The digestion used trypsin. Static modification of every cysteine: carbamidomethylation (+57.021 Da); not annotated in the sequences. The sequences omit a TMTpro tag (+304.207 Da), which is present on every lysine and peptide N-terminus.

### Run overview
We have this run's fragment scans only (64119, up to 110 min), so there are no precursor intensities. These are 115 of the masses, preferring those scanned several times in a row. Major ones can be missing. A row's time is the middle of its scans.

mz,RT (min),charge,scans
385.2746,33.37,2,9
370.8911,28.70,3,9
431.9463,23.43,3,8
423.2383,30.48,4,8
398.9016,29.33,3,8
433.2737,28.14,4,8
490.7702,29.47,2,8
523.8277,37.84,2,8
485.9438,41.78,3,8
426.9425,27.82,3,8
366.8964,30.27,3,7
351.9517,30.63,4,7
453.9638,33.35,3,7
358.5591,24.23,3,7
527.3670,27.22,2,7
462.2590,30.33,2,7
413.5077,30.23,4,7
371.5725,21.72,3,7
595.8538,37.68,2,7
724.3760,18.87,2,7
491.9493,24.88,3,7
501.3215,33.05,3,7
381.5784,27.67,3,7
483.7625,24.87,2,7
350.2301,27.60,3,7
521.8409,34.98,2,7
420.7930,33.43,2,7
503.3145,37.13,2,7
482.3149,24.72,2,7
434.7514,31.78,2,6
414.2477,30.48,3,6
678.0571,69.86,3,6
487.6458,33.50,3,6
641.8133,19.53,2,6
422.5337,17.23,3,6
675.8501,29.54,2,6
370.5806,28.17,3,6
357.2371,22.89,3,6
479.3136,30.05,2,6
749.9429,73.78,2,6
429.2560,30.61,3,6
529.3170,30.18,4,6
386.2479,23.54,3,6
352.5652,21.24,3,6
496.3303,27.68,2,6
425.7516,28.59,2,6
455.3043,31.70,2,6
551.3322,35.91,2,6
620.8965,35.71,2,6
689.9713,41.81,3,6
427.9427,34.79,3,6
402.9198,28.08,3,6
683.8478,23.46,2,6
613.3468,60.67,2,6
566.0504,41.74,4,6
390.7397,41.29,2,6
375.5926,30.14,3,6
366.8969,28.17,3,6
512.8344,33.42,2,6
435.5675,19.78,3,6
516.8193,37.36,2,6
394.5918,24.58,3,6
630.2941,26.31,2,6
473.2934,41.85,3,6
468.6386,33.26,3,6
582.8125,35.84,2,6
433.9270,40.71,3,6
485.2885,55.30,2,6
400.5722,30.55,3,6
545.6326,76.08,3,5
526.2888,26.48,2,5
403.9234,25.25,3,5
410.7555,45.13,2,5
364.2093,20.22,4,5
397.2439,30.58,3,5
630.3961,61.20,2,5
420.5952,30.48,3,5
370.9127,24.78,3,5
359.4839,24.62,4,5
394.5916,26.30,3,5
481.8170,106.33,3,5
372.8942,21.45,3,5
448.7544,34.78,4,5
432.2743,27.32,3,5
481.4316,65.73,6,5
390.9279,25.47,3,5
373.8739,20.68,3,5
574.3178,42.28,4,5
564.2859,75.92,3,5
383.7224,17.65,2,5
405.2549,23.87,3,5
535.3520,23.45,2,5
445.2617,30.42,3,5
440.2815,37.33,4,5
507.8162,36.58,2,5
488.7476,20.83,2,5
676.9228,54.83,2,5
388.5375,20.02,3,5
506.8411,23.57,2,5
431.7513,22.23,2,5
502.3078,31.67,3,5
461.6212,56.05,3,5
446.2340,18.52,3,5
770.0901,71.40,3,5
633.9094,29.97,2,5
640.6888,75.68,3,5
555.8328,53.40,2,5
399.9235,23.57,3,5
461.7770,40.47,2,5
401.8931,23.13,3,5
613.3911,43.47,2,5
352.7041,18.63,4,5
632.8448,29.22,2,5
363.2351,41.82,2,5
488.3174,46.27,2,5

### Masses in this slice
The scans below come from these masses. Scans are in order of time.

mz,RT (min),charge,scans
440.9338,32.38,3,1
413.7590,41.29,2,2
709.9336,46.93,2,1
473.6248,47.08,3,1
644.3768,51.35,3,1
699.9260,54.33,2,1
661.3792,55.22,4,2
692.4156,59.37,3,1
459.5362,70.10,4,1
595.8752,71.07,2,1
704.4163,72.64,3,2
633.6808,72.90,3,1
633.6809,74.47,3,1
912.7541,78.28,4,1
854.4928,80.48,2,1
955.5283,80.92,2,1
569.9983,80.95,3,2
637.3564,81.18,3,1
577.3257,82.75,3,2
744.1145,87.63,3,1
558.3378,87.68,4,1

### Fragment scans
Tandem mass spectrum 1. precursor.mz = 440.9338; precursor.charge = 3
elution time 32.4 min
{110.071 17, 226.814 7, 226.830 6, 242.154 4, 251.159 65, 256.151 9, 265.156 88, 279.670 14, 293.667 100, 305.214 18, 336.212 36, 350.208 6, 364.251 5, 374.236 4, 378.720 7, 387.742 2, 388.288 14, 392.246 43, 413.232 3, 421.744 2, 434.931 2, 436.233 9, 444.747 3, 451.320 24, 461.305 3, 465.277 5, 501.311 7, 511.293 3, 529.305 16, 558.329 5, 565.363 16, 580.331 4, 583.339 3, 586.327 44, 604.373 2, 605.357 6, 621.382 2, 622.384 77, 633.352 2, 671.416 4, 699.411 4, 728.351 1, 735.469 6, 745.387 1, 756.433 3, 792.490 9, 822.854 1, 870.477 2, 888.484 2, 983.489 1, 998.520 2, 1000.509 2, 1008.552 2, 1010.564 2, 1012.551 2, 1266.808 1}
Peptide candidates:
* SHGIGNK (prob. 0.99)
Fragment assignments:
mz,ion
293.667,b3(2+)
265.156,b2(2+)
622.384,y3
586.327,b3
392.246,b1
451.320,y1
305.214,whole tag
110.071,imm. H
565.363,y2
529.305,b2
792.490,y5
256.151,b2-18(2+)
378.720,b5(2+)
501.311,a2
350.208,b4(2+)
735.469,y4
605.357,y3-17
558.329,a3
364.251,a1
465.277,y6(2+)
699.411,b4
671.416,a4
756.433,b5
511.293,b2-18
870.477,b6
604.373,y3-18
434.931,parent-18(3+)

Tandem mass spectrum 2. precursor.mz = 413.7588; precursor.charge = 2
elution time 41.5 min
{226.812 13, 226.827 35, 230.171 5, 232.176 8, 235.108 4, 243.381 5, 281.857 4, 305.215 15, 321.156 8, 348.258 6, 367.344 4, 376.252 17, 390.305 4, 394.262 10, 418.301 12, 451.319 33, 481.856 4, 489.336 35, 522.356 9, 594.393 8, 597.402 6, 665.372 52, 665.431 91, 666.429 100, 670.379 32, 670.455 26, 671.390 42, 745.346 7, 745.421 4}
Peptide candidates: none found

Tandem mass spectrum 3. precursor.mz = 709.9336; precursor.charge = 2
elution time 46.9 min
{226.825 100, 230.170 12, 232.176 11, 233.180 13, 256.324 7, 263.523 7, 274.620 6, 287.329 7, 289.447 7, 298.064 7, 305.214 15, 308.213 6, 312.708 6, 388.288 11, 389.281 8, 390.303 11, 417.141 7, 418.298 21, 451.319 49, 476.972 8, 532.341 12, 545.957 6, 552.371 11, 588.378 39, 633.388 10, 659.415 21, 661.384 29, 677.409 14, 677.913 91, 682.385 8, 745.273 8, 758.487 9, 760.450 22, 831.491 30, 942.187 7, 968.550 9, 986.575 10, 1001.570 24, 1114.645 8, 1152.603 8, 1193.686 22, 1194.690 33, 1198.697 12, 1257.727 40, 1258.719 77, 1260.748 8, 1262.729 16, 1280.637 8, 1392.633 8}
Peptide candidates:
* LNEVAHK (prob. 0.99)
Fragment assignments:
mz,ion
451.319,y1
588.378,y2
831.491,b5
661.384,b3
1001.570,y6
760.450,b4
418.298,b1
659.415,y3
305.214,whole tag
532.341,b2
390.303,a1
633.388,a3
968.550,b6
758.487,y4

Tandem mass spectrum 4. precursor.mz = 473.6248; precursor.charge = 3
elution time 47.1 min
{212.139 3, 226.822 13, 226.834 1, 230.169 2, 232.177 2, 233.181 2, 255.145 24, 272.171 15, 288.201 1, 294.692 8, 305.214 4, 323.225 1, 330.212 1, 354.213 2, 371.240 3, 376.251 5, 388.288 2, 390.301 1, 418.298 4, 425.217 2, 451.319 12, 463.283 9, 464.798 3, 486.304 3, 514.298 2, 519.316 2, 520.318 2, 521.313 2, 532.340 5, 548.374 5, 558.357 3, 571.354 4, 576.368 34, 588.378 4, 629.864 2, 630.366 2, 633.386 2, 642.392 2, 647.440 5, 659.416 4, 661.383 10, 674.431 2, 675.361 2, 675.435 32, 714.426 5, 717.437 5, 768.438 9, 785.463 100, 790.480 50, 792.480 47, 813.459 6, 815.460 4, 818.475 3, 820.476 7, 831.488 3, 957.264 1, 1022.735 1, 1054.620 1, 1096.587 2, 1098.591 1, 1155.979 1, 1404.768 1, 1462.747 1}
Same neutral mass as scan 3, at another charge and at about the same time. The peaks in common include that scan's b1, b2, b3, b5, y1, y2 and y3.
Peptide candidates:
* LNEVAHK (prob. 0.90)
Fragment assignments:
mz,ion
451.319,y1
661.383,b3
294.692,y2(2+)
532.340,b2
571.354,y2-17
418.298,b1
588.378,y2
305.214,whole tag
659.416,y3
831.488,b5
642.392,y3-17
633.386,a3
330.212,y3(2+)
390.301,a1

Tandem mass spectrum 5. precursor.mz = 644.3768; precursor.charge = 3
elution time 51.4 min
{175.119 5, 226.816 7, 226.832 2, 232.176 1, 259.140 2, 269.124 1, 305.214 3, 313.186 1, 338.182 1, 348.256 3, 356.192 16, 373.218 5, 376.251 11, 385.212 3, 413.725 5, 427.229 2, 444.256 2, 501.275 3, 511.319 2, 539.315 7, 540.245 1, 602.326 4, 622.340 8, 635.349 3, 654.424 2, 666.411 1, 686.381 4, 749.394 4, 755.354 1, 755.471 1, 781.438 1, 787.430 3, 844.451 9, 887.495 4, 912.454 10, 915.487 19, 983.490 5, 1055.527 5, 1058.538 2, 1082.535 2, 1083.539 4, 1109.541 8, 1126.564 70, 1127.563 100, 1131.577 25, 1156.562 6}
Peptide candidates:
* HLVTPGIQDSQK (prob. 0.90)
Fragment assignments:
mz,ion
305.214,whole tag
654.424,b3
755.471,b4
666.411,y3
781.438,y4
Apparently also in the isolation window: AYFTGAPTR/2 at m/z 644.35, with y1 175.119, y3 373.218, y4 444.256, y5 501.275, b2 539.315, y6 602.326, b3 686.381, y7 749.394, b4 787.430, b5 844.451, y8 912.454, b6 915.487

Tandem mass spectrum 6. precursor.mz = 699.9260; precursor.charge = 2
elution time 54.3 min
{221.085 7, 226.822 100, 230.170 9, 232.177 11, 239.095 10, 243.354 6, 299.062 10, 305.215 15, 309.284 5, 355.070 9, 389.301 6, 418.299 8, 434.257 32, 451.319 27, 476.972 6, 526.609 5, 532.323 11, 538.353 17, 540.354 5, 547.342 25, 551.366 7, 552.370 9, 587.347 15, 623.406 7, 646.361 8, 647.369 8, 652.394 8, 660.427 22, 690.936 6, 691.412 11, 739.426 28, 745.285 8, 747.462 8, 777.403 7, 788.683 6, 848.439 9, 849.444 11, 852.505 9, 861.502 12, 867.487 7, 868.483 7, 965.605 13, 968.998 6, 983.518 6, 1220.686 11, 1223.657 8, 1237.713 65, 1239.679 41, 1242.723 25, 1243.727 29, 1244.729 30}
Peptide candidates:
* ELLSNSK (prob. 0.99)
Fragment assignments:
mz,ion
434.257,b1
739.426,y4
451.319,y1
547.342,b2
660.427,b3
538.353,y2
305.215,whole tag
965.605,y6
861.502,b5
691.412,parent-17(2+)
852.505,y5
652.394,y3
747.462,b4
Apparently also in the isolation window: LDNMATK/2 at m/z 700.91, with y2 552.370, y3 623.406, b3 647.369, b5 849.444, y6 983.518

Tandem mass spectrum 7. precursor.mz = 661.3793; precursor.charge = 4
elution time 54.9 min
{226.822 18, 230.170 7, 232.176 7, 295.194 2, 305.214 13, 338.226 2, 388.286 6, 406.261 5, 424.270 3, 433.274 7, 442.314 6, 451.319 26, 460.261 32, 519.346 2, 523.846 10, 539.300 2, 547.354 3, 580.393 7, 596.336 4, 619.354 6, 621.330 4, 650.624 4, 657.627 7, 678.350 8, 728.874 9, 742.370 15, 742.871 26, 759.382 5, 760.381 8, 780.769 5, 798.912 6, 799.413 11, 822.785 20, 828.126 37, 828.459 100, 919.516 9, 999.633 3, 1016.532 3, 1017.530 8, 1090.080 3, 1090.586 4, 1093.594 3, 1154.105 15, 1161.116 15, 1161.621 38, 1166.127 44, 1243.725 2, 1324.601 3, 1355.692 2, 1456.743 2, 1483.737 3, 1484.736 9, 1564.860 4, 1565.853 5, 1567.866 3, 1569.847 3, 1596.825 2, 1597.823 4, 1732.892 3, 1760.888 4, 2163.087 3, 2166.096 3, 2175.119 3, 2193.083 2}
Peptide candidates:
* TLREN[+0.9840]GTYNEIYKK (prob. 0.98)
Fragment assignments:
mz,ion
460.261,b5(2+)
742.871,b10(2+)+i
451.319,y1
742.370,b10(2+)
305.214,whole tag
799.413,b11(2+)+i
523.846,y3(2+)
919.516,b5
580.393,y4(2+)
798.912,b11(2+)
442.314,y2(2+)
406.261,b1
1483.737,b10
519.346,b2
1596.825,b11
539.300,b7(2+)
338.226,b3(2+)

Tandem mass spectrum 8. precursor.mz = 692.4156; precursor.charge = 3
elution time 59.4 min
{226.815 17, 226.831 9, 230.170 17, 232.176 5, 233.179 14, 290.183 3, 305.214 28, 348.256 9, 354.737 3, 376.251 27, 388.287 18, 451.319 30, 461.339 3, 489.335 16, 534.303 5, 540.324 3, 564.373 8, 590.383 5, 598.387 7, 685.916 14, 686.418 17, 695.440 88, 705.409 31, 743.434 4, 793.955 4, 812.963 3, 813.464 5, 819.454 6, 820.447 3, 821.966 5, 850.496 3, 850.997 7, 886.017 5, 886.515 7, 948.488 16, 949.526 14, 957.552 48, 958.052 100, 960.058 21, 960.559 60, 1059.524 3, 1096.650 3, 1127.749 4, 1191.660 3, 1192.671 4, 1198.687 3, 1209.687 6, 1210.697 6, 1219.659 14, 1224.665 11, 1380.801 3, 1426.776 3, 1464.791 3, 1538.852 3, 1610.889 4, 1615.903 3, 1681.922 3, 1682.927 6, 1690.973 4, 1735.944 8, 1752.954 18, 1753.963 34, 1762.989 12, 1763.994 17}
Peptide candidates:
* ALTDNEKPFK (prob. 0.99)
Fragment assignments:
mz,ion
695.440,y3
705.409,b4
451.319,y1
305.214,whole tag
376.251,b1
686.418,parent-18(3+)
948.488,b6
489.335,b2
685.916,y6(2+)
348.256,a1
564.373,y4(2+)
598.387,y2
819.454,b5
813.464,b9(2+)+i
590.383,b3
793.955,y8(2+)
1127.749,y4
743.434,y7(2+)
850.496,y9(2+)
812.963,b9(2+)
461.339,a2
1380.801,b7

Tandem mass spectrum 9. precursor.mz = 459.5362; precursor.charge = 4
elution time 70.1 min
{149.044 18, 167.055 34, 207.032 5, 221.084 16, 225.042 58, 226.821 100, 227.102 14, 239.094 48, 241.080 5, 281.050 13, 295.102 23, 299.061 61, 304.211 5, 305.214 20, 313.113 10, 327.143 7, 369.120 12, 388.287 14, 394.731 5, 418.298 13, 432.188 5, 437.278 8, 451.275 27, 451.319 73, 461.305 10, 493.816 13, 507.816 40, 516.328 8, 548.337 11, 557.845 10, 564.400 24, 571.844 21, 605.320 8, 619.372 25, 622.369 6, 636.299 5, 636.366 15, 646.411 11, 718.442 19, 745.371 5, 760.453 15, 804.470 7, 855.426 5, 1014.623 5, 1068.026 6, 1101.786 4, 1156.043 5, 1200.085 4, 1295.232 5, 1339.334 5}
Peptide candidates:
* RPETLLQEIK (prob. 0.99)
Fragment assignments:
mz,ion
451.319,y1
507.816,b6(2+)
451.275,b5(2+)
564.400,y2
571.844,b7(2+)
305.214,whole tag
636.366,b8(2+)
804.470,y4-17
394.731,b4(2+)
1014.623,b6

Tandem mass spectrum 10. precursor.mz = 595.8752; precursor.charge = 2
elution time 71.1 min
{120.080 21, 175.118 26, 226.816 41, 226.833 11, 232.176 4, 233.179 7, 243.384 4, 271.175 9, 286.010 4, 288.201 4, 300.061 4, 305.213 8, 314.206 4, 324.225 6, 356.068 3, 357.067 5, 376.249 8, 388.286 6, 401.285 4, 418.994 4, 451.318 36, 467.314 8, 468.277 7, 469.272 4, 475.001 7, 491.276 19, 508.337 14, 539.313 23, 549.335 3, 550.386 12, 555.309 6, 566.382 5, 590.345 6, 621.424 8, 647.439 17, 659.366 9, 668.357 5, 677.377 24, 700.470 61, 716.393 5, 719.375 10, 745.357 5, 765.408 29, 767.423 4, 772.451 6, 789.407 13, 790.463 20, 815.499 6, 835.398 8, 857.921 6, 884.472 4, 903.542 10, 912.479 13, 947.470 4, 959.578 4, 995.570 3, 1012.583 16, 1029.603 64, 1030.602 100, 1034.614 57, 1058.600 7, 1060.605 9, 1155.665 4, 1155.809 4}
Peptide candidates:
* ADVSLILR (prob. 0.99)
Fragment assignments:
mz,ion
700.470,y6
175.118,y1
677.377,b4
790.463,b5
491.276,b2
903.542,b6
659.366,b4-18
271.175,y2-17
305.213,whole tag
376.249,b1
815.499,y7
590.345,b3
772.451,b5-18
288.201,y2
314.206,internal-SLI
401.285,y3

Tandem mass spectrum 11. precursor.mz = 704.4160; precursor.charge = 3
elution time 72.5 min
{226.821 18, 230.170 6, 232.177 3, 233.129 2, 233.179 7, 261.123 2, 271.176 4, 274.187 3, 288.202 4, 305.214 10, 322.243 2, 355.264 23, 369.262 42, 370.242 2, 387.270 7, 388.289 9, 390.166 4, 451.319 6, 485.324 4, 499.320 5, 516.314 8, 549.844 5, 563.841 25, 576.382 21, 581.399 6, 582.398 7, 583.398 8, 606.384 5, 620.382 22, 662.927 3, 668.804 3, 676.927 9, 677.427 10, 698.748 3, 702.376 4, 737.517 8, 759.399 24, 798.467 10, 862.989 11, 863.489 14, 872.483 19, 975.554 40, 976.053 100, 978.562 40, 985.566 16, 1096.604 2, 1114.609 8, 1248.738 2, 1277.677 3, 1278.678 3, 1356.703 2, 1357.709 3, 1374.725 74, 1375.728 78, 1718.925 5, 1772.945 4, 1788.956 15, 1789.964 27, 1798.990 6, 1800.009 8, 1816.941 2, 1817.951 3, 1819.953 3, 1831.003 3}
Peptide candidates:
* KPYELLGGEEVLR (prob. 0.99)
Fragment assignments:
mz,ion
1375.728,y12+i
1374.725,y12
369.262,b1(2+)
563.841,b4(2+)
759.399,y7
620.382,b5(2+)
872.483,y8
985.566,y9
863.489,b10(2+)+i
862.989,b10(2+)
798.467,b9(2+)
677.427,b6(2+)+i
305.214,whole tag
676.927,b6(2+)
737.517,b1
1114.609,y10
516.314,y4
387.270,y3
499.320,b3(2+)
702.376,y6
390.166,internal-PYE
288.202,y2
271.176,y2-17
1278.678,y11+i
1277.677,y11
1357.709,y12-17
1096.604,y10-18
370.242,y3-17
1356.703,y12-18

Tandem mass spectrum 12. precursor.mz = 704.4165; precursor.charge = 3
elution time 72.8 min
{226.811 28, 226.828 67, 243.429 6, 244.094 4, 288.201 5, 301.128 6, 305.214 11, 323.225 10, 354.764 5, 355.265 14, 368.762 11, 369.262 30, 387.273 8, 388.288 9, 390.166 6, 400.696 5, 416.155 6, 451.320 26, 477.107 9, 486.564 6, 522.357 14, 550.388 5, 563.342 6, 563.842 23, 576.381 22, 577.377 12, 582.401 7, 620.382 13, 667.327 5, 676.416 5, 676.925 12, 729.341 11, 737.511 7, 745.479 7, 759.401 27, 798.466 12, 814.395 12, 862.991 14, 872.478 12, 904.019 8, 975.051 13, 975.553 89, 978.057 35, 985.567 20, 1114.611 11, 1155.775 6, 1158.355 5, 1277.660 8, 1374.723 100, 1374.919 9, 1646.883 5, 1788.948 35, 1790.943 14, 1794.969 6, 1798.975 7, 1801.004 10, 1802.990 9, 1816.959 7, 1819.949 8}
Same precursor as scan 11 and at about the same time. Shared peaks include that scan's y2, y3, y7, y8, y9, y10, y11 and y12.
Peptide candidates:
* KPYELLGGEEVLR (prob. 0.99)
Fragment assignments:
mz,ion
1374.723,y12
369.262,b1(2+)
759.401,y7
563.842,b4(2+)
985.567,y9
862.991,b10(2+)
620.382,b5(2+)
676.925,b6(2+)
798.466,b9(2+)
872.478,y8
1114.611,y10
305.214,whole tag
1277.660,y11
387.273,y3
904.019,b11-17(2+)
737.511,b1
390.166,internal-PYE
288.201,y2
244.094,internal-GGE

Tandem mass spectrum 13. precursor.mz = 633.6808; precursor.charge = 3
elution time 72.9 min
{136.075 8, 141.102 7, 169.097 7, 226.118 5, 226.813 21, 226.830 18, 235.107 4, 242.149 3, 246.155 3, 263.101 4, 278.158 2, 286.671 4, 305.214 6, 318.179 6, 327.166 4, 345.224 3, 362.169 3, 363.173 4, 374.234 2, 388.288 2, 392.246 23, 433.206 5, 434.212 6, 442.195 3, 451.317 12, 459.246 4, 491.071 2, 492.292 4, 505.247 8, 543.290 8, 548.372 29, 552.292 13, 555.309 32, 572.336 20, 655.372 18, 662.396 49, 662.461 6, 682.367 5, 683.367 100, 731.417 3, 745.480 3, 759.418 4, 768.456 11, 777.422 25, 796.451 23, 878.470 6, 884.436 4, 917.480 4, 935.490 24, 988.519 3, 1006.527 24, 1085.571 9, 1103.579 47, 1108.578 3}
Peptide candidates:
* SYQIPAGTN[+0.9840]GLFVAR (prob. 0.99)
Fragment assignments:
mz,ion
683.367,b3
662.396,y6
1103.579,y11
555.309,b2
777.422,y7
935.490,y9
1006.527,y10
796.451,b4
392.246,b1
655.372,a3
552.292,y11(2+)
768.456,a4
1085.571,y11-18
543.290,y11-18(2+)
136.075,imm. Y
169.097,internal-PA
141.102,internal-PA-28
318.179,internal-GLF
305.214,whole tag
878.470,y8
226.118,internal-PAG
433.206,internal-N[+0.9840]GLF
327.166,internal-PAGT
917.480,y9-18
492.292,y4
459.246,y9-18(2+)
242.149,internal-QI
246.155,y2
442.195,internal-PAGTN[+0.9840]
988.519,y10-18
345.224,y3

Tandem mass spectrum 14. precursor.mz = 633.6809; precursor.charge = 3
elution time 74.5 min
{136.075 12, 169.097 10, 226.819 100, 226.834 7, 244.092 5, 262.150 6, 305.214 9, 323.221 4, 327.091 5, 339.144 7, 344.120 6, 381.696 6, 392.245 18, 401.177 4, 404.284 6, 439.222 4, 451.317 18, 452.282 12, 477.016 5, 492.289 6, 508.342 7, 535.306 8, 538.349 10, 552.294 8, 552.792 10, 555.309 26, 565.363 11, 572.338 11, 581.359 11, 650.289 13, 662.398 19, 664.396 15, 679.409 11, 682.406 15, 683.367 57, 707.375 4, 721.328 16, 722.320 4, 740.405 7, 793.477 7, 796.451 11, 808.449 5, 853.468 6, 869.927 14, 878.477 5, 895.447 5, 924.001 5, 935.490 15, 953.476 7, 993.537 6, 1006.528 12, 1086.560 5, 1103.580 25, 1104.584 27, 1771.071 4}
Same precursor as scan 13, but 2 min later. The peaks in common include that scan's b4, y4, y6, y8, y9, y10, y11 and y11(2+).
Peptide candidates:
* SYQIPAGTN[+0.9840]GLFVAR (prob. 0.98)
Fragment assignments:
mz,ion
683.367,b3
1104.584,b8-18
555.309,b2
1103.580,y11
662.398,y6
392.245,b1
935.490,y9
1006.528,y10
136.075,imm. Y
796.451,b4
552.792,y11(2+)+i
305.214,whole tag
552.294,y11(2+)
492.289,y4
878.477,y8
1086.560,y11-17

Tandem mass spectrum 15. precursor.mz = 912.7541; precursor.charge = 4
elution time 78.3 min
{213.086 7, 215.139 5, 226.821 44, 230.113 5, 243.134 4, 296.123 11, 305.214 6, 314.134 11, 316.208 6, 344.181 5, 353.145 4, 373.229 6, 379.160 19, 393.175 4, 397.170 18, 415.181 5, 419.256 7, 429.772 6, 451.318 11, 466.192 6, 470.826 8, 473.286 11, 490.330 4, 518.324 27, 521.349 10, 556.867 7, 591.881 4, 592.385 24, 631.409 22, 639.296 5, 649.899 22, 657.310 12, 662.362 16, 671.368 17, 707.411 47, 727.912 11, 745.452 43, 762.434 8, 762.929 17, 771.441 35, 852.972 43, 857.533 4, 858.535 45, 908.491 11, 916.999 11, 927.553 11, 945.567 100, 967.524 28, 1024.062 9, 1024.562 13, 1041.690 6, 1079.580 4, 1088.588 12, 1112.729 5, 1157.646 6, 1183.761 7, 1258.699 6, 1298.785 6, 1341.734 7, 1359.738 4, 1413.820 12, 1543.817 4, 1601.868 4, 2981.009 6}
Peptide candidates:
* NVLNLSPDTTIEITQYQN[+0.9840]DAATGKK (prob. 0.99)
Fragment assignments:
mz,ion
945.567,b6
707.411,y8(2+)
858.535,b5
745.452,b4
852.972,y10(2+)
771.441,y9(2+)
967.524,y12(2+)
518.324,b2
592.385,y6(2+)
649.899,y7(2+)
631.409,b3
762.929,y9-17(2+)
1024.562,y13(2+)+i
1413.820,y8
1088.588,y14(2+)
657.310,internal-PDTTIE
927.553,b6-18
916.999,y11(2+)
296.123,internal-PDT-18
451.318,y1
314.134,internal-PDT
908.491,parent-17(4+)
521.349,y4(2+)
1024.062,y13(2+)
762.434,y9-18(2+)
470.826,y3(2+)
213.086,internal-PD
1183.761,y6
1341.734,b10-18
419.256,b1
556.867,y5(2+)
1298.785,y7
1157.646,b8
1041.690,y4
305.214,whole tag
1258.699,b9
415.181,internal-PDTT
215.139,internal-TI
1112.729,y5
230.113,internal-TQ
344.181,internal-TIE
490.330,a2
243.134,internal-IE
1359.738,b10
1079.580,y14-18(2+)
1601.868,b12
393.175,internal-TQY

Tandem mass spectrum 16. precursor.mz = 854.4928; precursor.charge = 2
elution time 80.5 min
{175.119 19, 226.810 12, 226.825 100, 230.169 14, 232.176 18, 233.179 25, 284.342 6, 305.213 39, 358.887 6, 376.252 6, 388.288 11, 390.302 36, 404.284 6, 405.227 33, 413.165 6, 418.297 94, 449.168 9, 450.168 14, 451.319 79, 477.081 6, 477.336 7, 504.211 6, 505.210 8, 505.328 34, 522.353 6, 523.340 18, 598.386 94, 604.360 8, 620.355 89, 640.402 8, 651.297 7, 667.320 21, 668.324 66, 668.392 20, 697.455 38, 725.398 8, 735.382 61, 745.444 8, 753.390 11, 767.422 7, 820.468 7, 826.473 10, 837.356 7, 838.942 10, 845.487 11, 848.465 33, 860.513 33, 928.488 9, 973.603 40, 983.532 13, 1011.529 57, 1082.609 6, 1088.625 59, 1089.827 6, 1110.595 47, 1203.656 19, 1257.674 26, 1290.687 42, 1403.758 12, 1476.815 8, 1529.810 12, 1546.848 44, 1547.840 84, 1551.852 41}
Peptide candidates:
* ISDDLYVFK (prob. 0.99)
Fragment assignments:
mz,ion
418.297,b1
598.386,y2
620.355,b3
451.319,y1
735.382,b4
1088.625,y6
1011.529,b6
1110.595,b7
1290.687,y8
973.603,y5
305.213,whole tag
697.455,y3
390.302,a1
505.328,b2
848.465,b5
860.513,y4
1257.674,b8
1203.656,y7
983.532,a6
845.487,parent-18(2+)
477.336,a2
820.468,a5
1082.609,a7

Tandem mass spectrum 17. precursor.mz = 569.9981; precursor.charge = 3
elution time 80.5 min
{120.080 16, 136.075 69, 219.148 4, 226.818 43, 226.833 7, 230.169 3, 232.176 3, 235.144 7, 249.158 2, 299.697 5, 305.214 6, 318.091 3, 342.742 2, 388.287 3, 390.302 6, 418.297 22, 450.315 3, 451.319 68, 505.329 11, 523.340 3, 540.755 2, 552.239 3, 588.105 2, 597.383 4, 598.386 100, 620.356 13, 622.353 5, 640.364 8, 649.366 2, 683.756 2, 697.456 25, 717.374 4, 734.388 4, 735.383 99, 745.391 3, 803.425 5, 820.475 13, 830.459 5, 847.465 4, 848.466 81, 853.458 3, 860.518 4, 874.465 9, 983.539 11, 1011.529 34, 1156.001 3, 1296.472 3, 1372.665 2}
The same neutral mass as scan 16, at another charge and at about the same time. Shared peaks include that scan's b3, b4, b5, b6, y1, y2, y3 and y4.
Peptide candidates:
* ISDDLYVFK (prob. 0.99)
Fragment assignments:
mz,ion
598.386,y2
735.383,b4
848.466,b5
136.075,imm. Y
451.319,y1
1011.529,b6
697.456,y3
418.297,b1
120.080,imm. F
820.475,a5
620.356,b3
505.329,b2
983.539,a6
390.302,a1
305.214,whole tag
299.697,y2(2+)
830.459,b5-18
717.374,b4-18
860.518,y4
318.091,internal-SDD

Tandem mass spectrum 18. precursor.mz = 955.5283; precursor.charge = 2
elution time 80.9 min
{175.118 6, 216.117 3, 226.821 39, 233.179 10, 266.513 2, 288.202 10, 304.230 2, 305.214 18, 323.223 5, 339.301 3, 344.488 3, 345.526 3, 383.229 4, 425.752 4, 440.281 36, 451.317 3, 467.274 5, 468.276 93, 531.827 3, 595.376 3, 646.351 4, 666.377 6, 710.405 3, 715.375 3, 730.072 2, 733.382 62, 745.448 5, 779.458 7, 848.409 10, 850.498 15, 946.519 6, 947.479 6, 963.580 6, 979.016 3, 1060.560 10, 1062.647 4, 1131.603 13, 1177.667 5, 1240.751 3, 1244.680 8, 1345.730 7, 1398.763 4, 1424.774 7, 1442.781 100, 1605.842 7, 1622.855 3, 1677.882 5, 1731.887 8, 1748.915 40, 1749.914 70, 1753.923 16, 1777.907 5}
Peptide candidates:
* YPTLALVDSTQELR (prob. 0.99)
Fragment assignments:
mz,ion
1442.781,y13
468.276,b1
733.382,y6
440.281,a1
305.214,whole tag
850.498,b5
1131.603,y10
848.409,y7
288.202,y2
1060.560,y9
1244.680,y11
1424.774,y13-18
1345.730,y12
1605.842,b12-17
779.458,b4
175.118,y1
666.377,b3
963.580,b6
947.479,y8
946.519,parent-18(2+)
1177.667,b8
383.229,internal-PTLA
646.351,y5
1062.647,b7
1622.855,b12
595.376,internal-PTLALV
715.375,y6-18

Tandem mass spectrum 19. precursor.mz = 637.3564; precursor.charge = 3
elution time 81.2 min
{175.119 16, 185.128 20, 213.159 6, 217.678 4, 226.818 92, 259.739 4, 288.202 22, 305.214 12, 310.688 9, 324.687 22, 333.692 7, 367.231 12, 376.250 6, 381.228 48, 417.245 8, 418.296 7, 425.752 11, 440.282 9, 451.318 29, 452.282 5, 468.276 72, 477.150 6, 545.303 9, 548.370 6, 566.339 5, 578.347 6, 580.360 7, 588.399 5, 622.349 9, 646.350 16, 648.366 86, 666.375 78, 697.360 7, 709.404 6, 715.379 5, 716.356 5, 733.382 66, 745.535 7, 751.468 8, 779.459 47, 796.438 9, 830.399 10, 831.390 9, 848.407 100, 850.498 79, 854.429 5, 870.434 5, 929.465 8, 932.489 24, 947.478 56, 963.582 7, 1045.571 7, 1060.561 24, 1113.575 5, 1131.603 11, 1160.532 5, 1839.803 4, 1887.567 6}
Same neutral mass as scan 18, in a different charge state and at about the same time. The peaks in common include that scan's y1, y2, y5, y6, y7, y8, y9 and y10.
Peptide candidates:
* YPTLALVDSTQELR (prob. 0.99)
Fragment assignments:
mz,ion
848.407,y7
648.366,b3-18
850.498,b5
666.375,b3
468.276,b1
733.382,y6
947.478,y8
779.459,b4
1060.561,y9
288.202,y2
185.128,internal-LA
646.350,y5
175.119,y1
305.214,whole tag
1131.603,y10
830.399,y7-18
831.390,y7-17
545.303,y4
440.282,a1
929.465,y8-18
751.468,a4
417.245,y3
963.582,b6
213.159,internal-LV
716.356,y6-17

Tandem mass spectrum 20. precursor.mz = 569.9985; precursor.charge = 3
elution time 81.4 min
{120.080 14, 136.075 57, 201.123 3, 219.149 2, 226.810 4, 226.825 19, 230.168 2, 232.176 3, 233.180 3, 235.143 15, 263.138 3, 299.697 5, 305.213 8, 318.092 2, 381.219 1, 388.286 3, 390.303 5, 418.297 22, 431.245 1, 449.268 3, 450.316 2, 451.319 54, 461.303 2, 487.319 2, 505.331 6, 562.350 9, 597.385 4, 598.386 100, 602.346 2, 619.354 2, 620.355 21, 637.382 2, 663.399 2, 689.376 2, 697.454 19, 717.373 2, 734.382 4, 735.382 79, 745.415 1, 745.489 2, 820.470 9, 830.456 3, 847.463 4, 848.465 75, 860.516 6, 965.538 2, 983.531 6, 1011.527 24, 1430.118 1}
Same precursor as scan 17. The peaks in common include that scan's b4, b5, b6, y1, y2, y2(2+), y3 and y4.
Peptide candidates:
* ISDDLYVFK (prob. 0.99)
Fragment assignments:
mz,ion
598.386,y2
735.382,b4
848.465,b5
136.075,imm. Y
451.319,y1
1011.527,b6
418.297,b1
620.355,b3
697.454,y3
235.143,internal-YV-28
120.080,imm. F
820.470,a5
305.213,whole tag
983.531,a6
505.331,b2
860.516,y4
390.303,a1
299.697,y2(2+)
830.456,b5-18
263.138,internal-YV
318.092,internal-SDD
602.346,b3-18
487.319,b2-18
717.373,b4-18

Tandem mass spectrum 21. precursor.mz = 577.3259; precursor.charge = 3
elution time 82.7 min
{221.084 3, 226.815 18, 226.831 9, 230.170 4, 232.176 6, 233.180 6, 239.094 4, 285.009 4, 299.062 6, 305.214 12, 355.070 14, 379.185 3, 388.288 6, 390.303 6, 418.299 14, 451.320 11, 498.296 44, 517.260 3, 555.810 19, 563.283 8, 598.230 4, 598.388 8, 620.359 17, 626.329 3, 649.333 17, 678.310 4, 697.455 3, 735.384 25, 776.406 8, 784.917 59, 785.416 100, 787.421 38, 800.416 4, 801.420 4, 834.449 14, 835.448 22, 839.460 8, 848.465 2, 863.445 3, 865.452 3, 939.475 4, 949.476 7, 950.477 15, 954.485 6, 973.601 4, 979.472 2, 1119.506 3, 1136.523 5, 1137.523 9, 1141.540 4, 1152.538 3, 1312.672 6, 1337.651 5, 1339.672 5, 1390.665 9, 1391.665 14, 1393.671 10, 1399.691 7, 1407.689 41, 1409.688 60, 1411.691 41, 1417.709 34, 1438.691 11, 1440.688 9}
Peptide candidates: no peptide assigned

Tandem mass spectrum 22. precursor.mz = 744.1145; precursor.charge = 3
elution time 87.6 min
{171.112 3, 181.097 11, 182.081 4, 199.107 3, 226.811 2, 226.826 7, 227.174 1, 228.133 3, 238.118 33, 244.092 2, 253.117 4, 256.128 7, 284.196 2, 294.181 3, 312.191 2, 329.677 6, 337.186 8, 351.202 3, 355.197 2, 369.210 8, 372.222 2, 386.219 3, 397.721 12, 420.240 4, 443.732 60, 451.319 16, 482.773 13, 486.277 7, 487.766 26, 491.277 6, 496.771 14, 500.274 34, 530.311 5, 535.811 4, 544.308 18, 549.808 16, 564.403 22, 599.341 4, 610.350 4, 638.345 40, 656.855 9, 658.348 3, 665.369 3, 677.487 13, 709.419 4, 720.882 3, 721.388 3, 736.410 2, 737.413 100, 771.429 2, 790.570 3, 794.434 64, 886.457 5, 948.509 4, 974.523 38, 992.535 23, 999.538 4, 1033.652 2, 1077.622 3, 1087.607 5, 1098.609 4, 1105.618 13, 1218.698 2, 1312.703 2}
Peptide candidates:
* THDIDLVVDQLILK (prob. 0.99)
Fragment assignments:
mz,ion
443.732,b5(2+)
500.274,b6(2+)
564.403,y2
451.319,y1
549.808,b7(2+)
677.487,y3
656.855,b9(2+)
329.677,b3(2+)
886.457,b5
999.538,b6
599.341,b8(2+)
1098.609,b7
790.570,y4
658.348,b3
721.388,b10(2+)+i
720.882,b10(2+)
386.219,b4(2+)
1033.652,y6
1312.703,b9
771.429,b4

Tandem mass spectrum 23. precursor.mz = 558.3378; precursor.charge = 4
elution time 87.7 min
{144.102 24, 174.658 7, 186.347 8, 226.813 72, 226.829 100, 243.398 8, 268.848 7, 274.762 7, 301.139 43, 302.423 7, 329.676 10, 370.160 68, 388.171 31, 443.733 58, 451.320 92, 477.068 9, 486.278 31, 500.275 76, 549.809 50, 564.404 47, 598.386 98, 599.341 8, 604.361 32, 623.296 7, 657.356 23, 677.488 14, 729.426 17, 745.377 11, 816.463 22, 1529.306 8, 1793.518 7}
The same neutral mass as scan 22, in a different charge state and at about the same time. The peaks in common include scan 22's b3(2+), b5(2+), b6(2+), b7(2+), b8(2+), y1, y2 and y3.
Peptide candidates:
* THDIDLVVDQLILK (prob. 0.99)
Fragment assignments:
mz,ion
451.320,y1
500.275,b6(2+)
443.733,b5(2+)
549.809,b7(2+)
564.404,y2
677.488,y3
329.676,b3(2+)
599.341,b8(2+)

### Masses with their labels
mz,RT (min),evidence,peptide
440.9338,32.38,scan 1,SHGIGNK
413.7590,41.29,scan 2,unknown
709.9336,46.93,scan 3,LNEVAHK
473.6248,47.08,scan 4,LNEVAHK
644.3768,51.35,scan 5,HLVTPGIQDSQK
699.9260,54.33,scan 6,ELLSNSK
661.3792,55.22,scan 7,TLREN[+0.9840]GTYNEIYKK
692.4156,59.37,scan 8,ALTDNEKPFK
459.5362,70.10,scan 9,RPETLLQEIK
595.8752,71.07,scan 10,ADVSLILR
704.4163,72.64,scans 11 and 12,KPYELLGGEEVLR
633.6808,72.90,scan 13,SYQIPAGTN[+0.9840]GLFVAR
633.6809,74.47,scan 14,SYQIPAGTN[+0.9840]GLFVAR
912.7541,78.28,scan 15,NVLNLSPDTTIEITQYQN[+0.9840]DAATGKK
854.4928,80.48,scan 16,ISDDLYVFK
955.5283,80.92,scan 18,YPTLALVDSTQELR
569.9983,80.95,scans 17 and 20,ISDDLYVFK
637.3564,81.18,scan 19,YPTLALVDSTQELR
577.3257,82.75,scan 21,unknown
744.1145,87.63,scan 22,THDIDLVVDQLILK
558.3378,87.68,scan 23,THDIDLVVDQLILK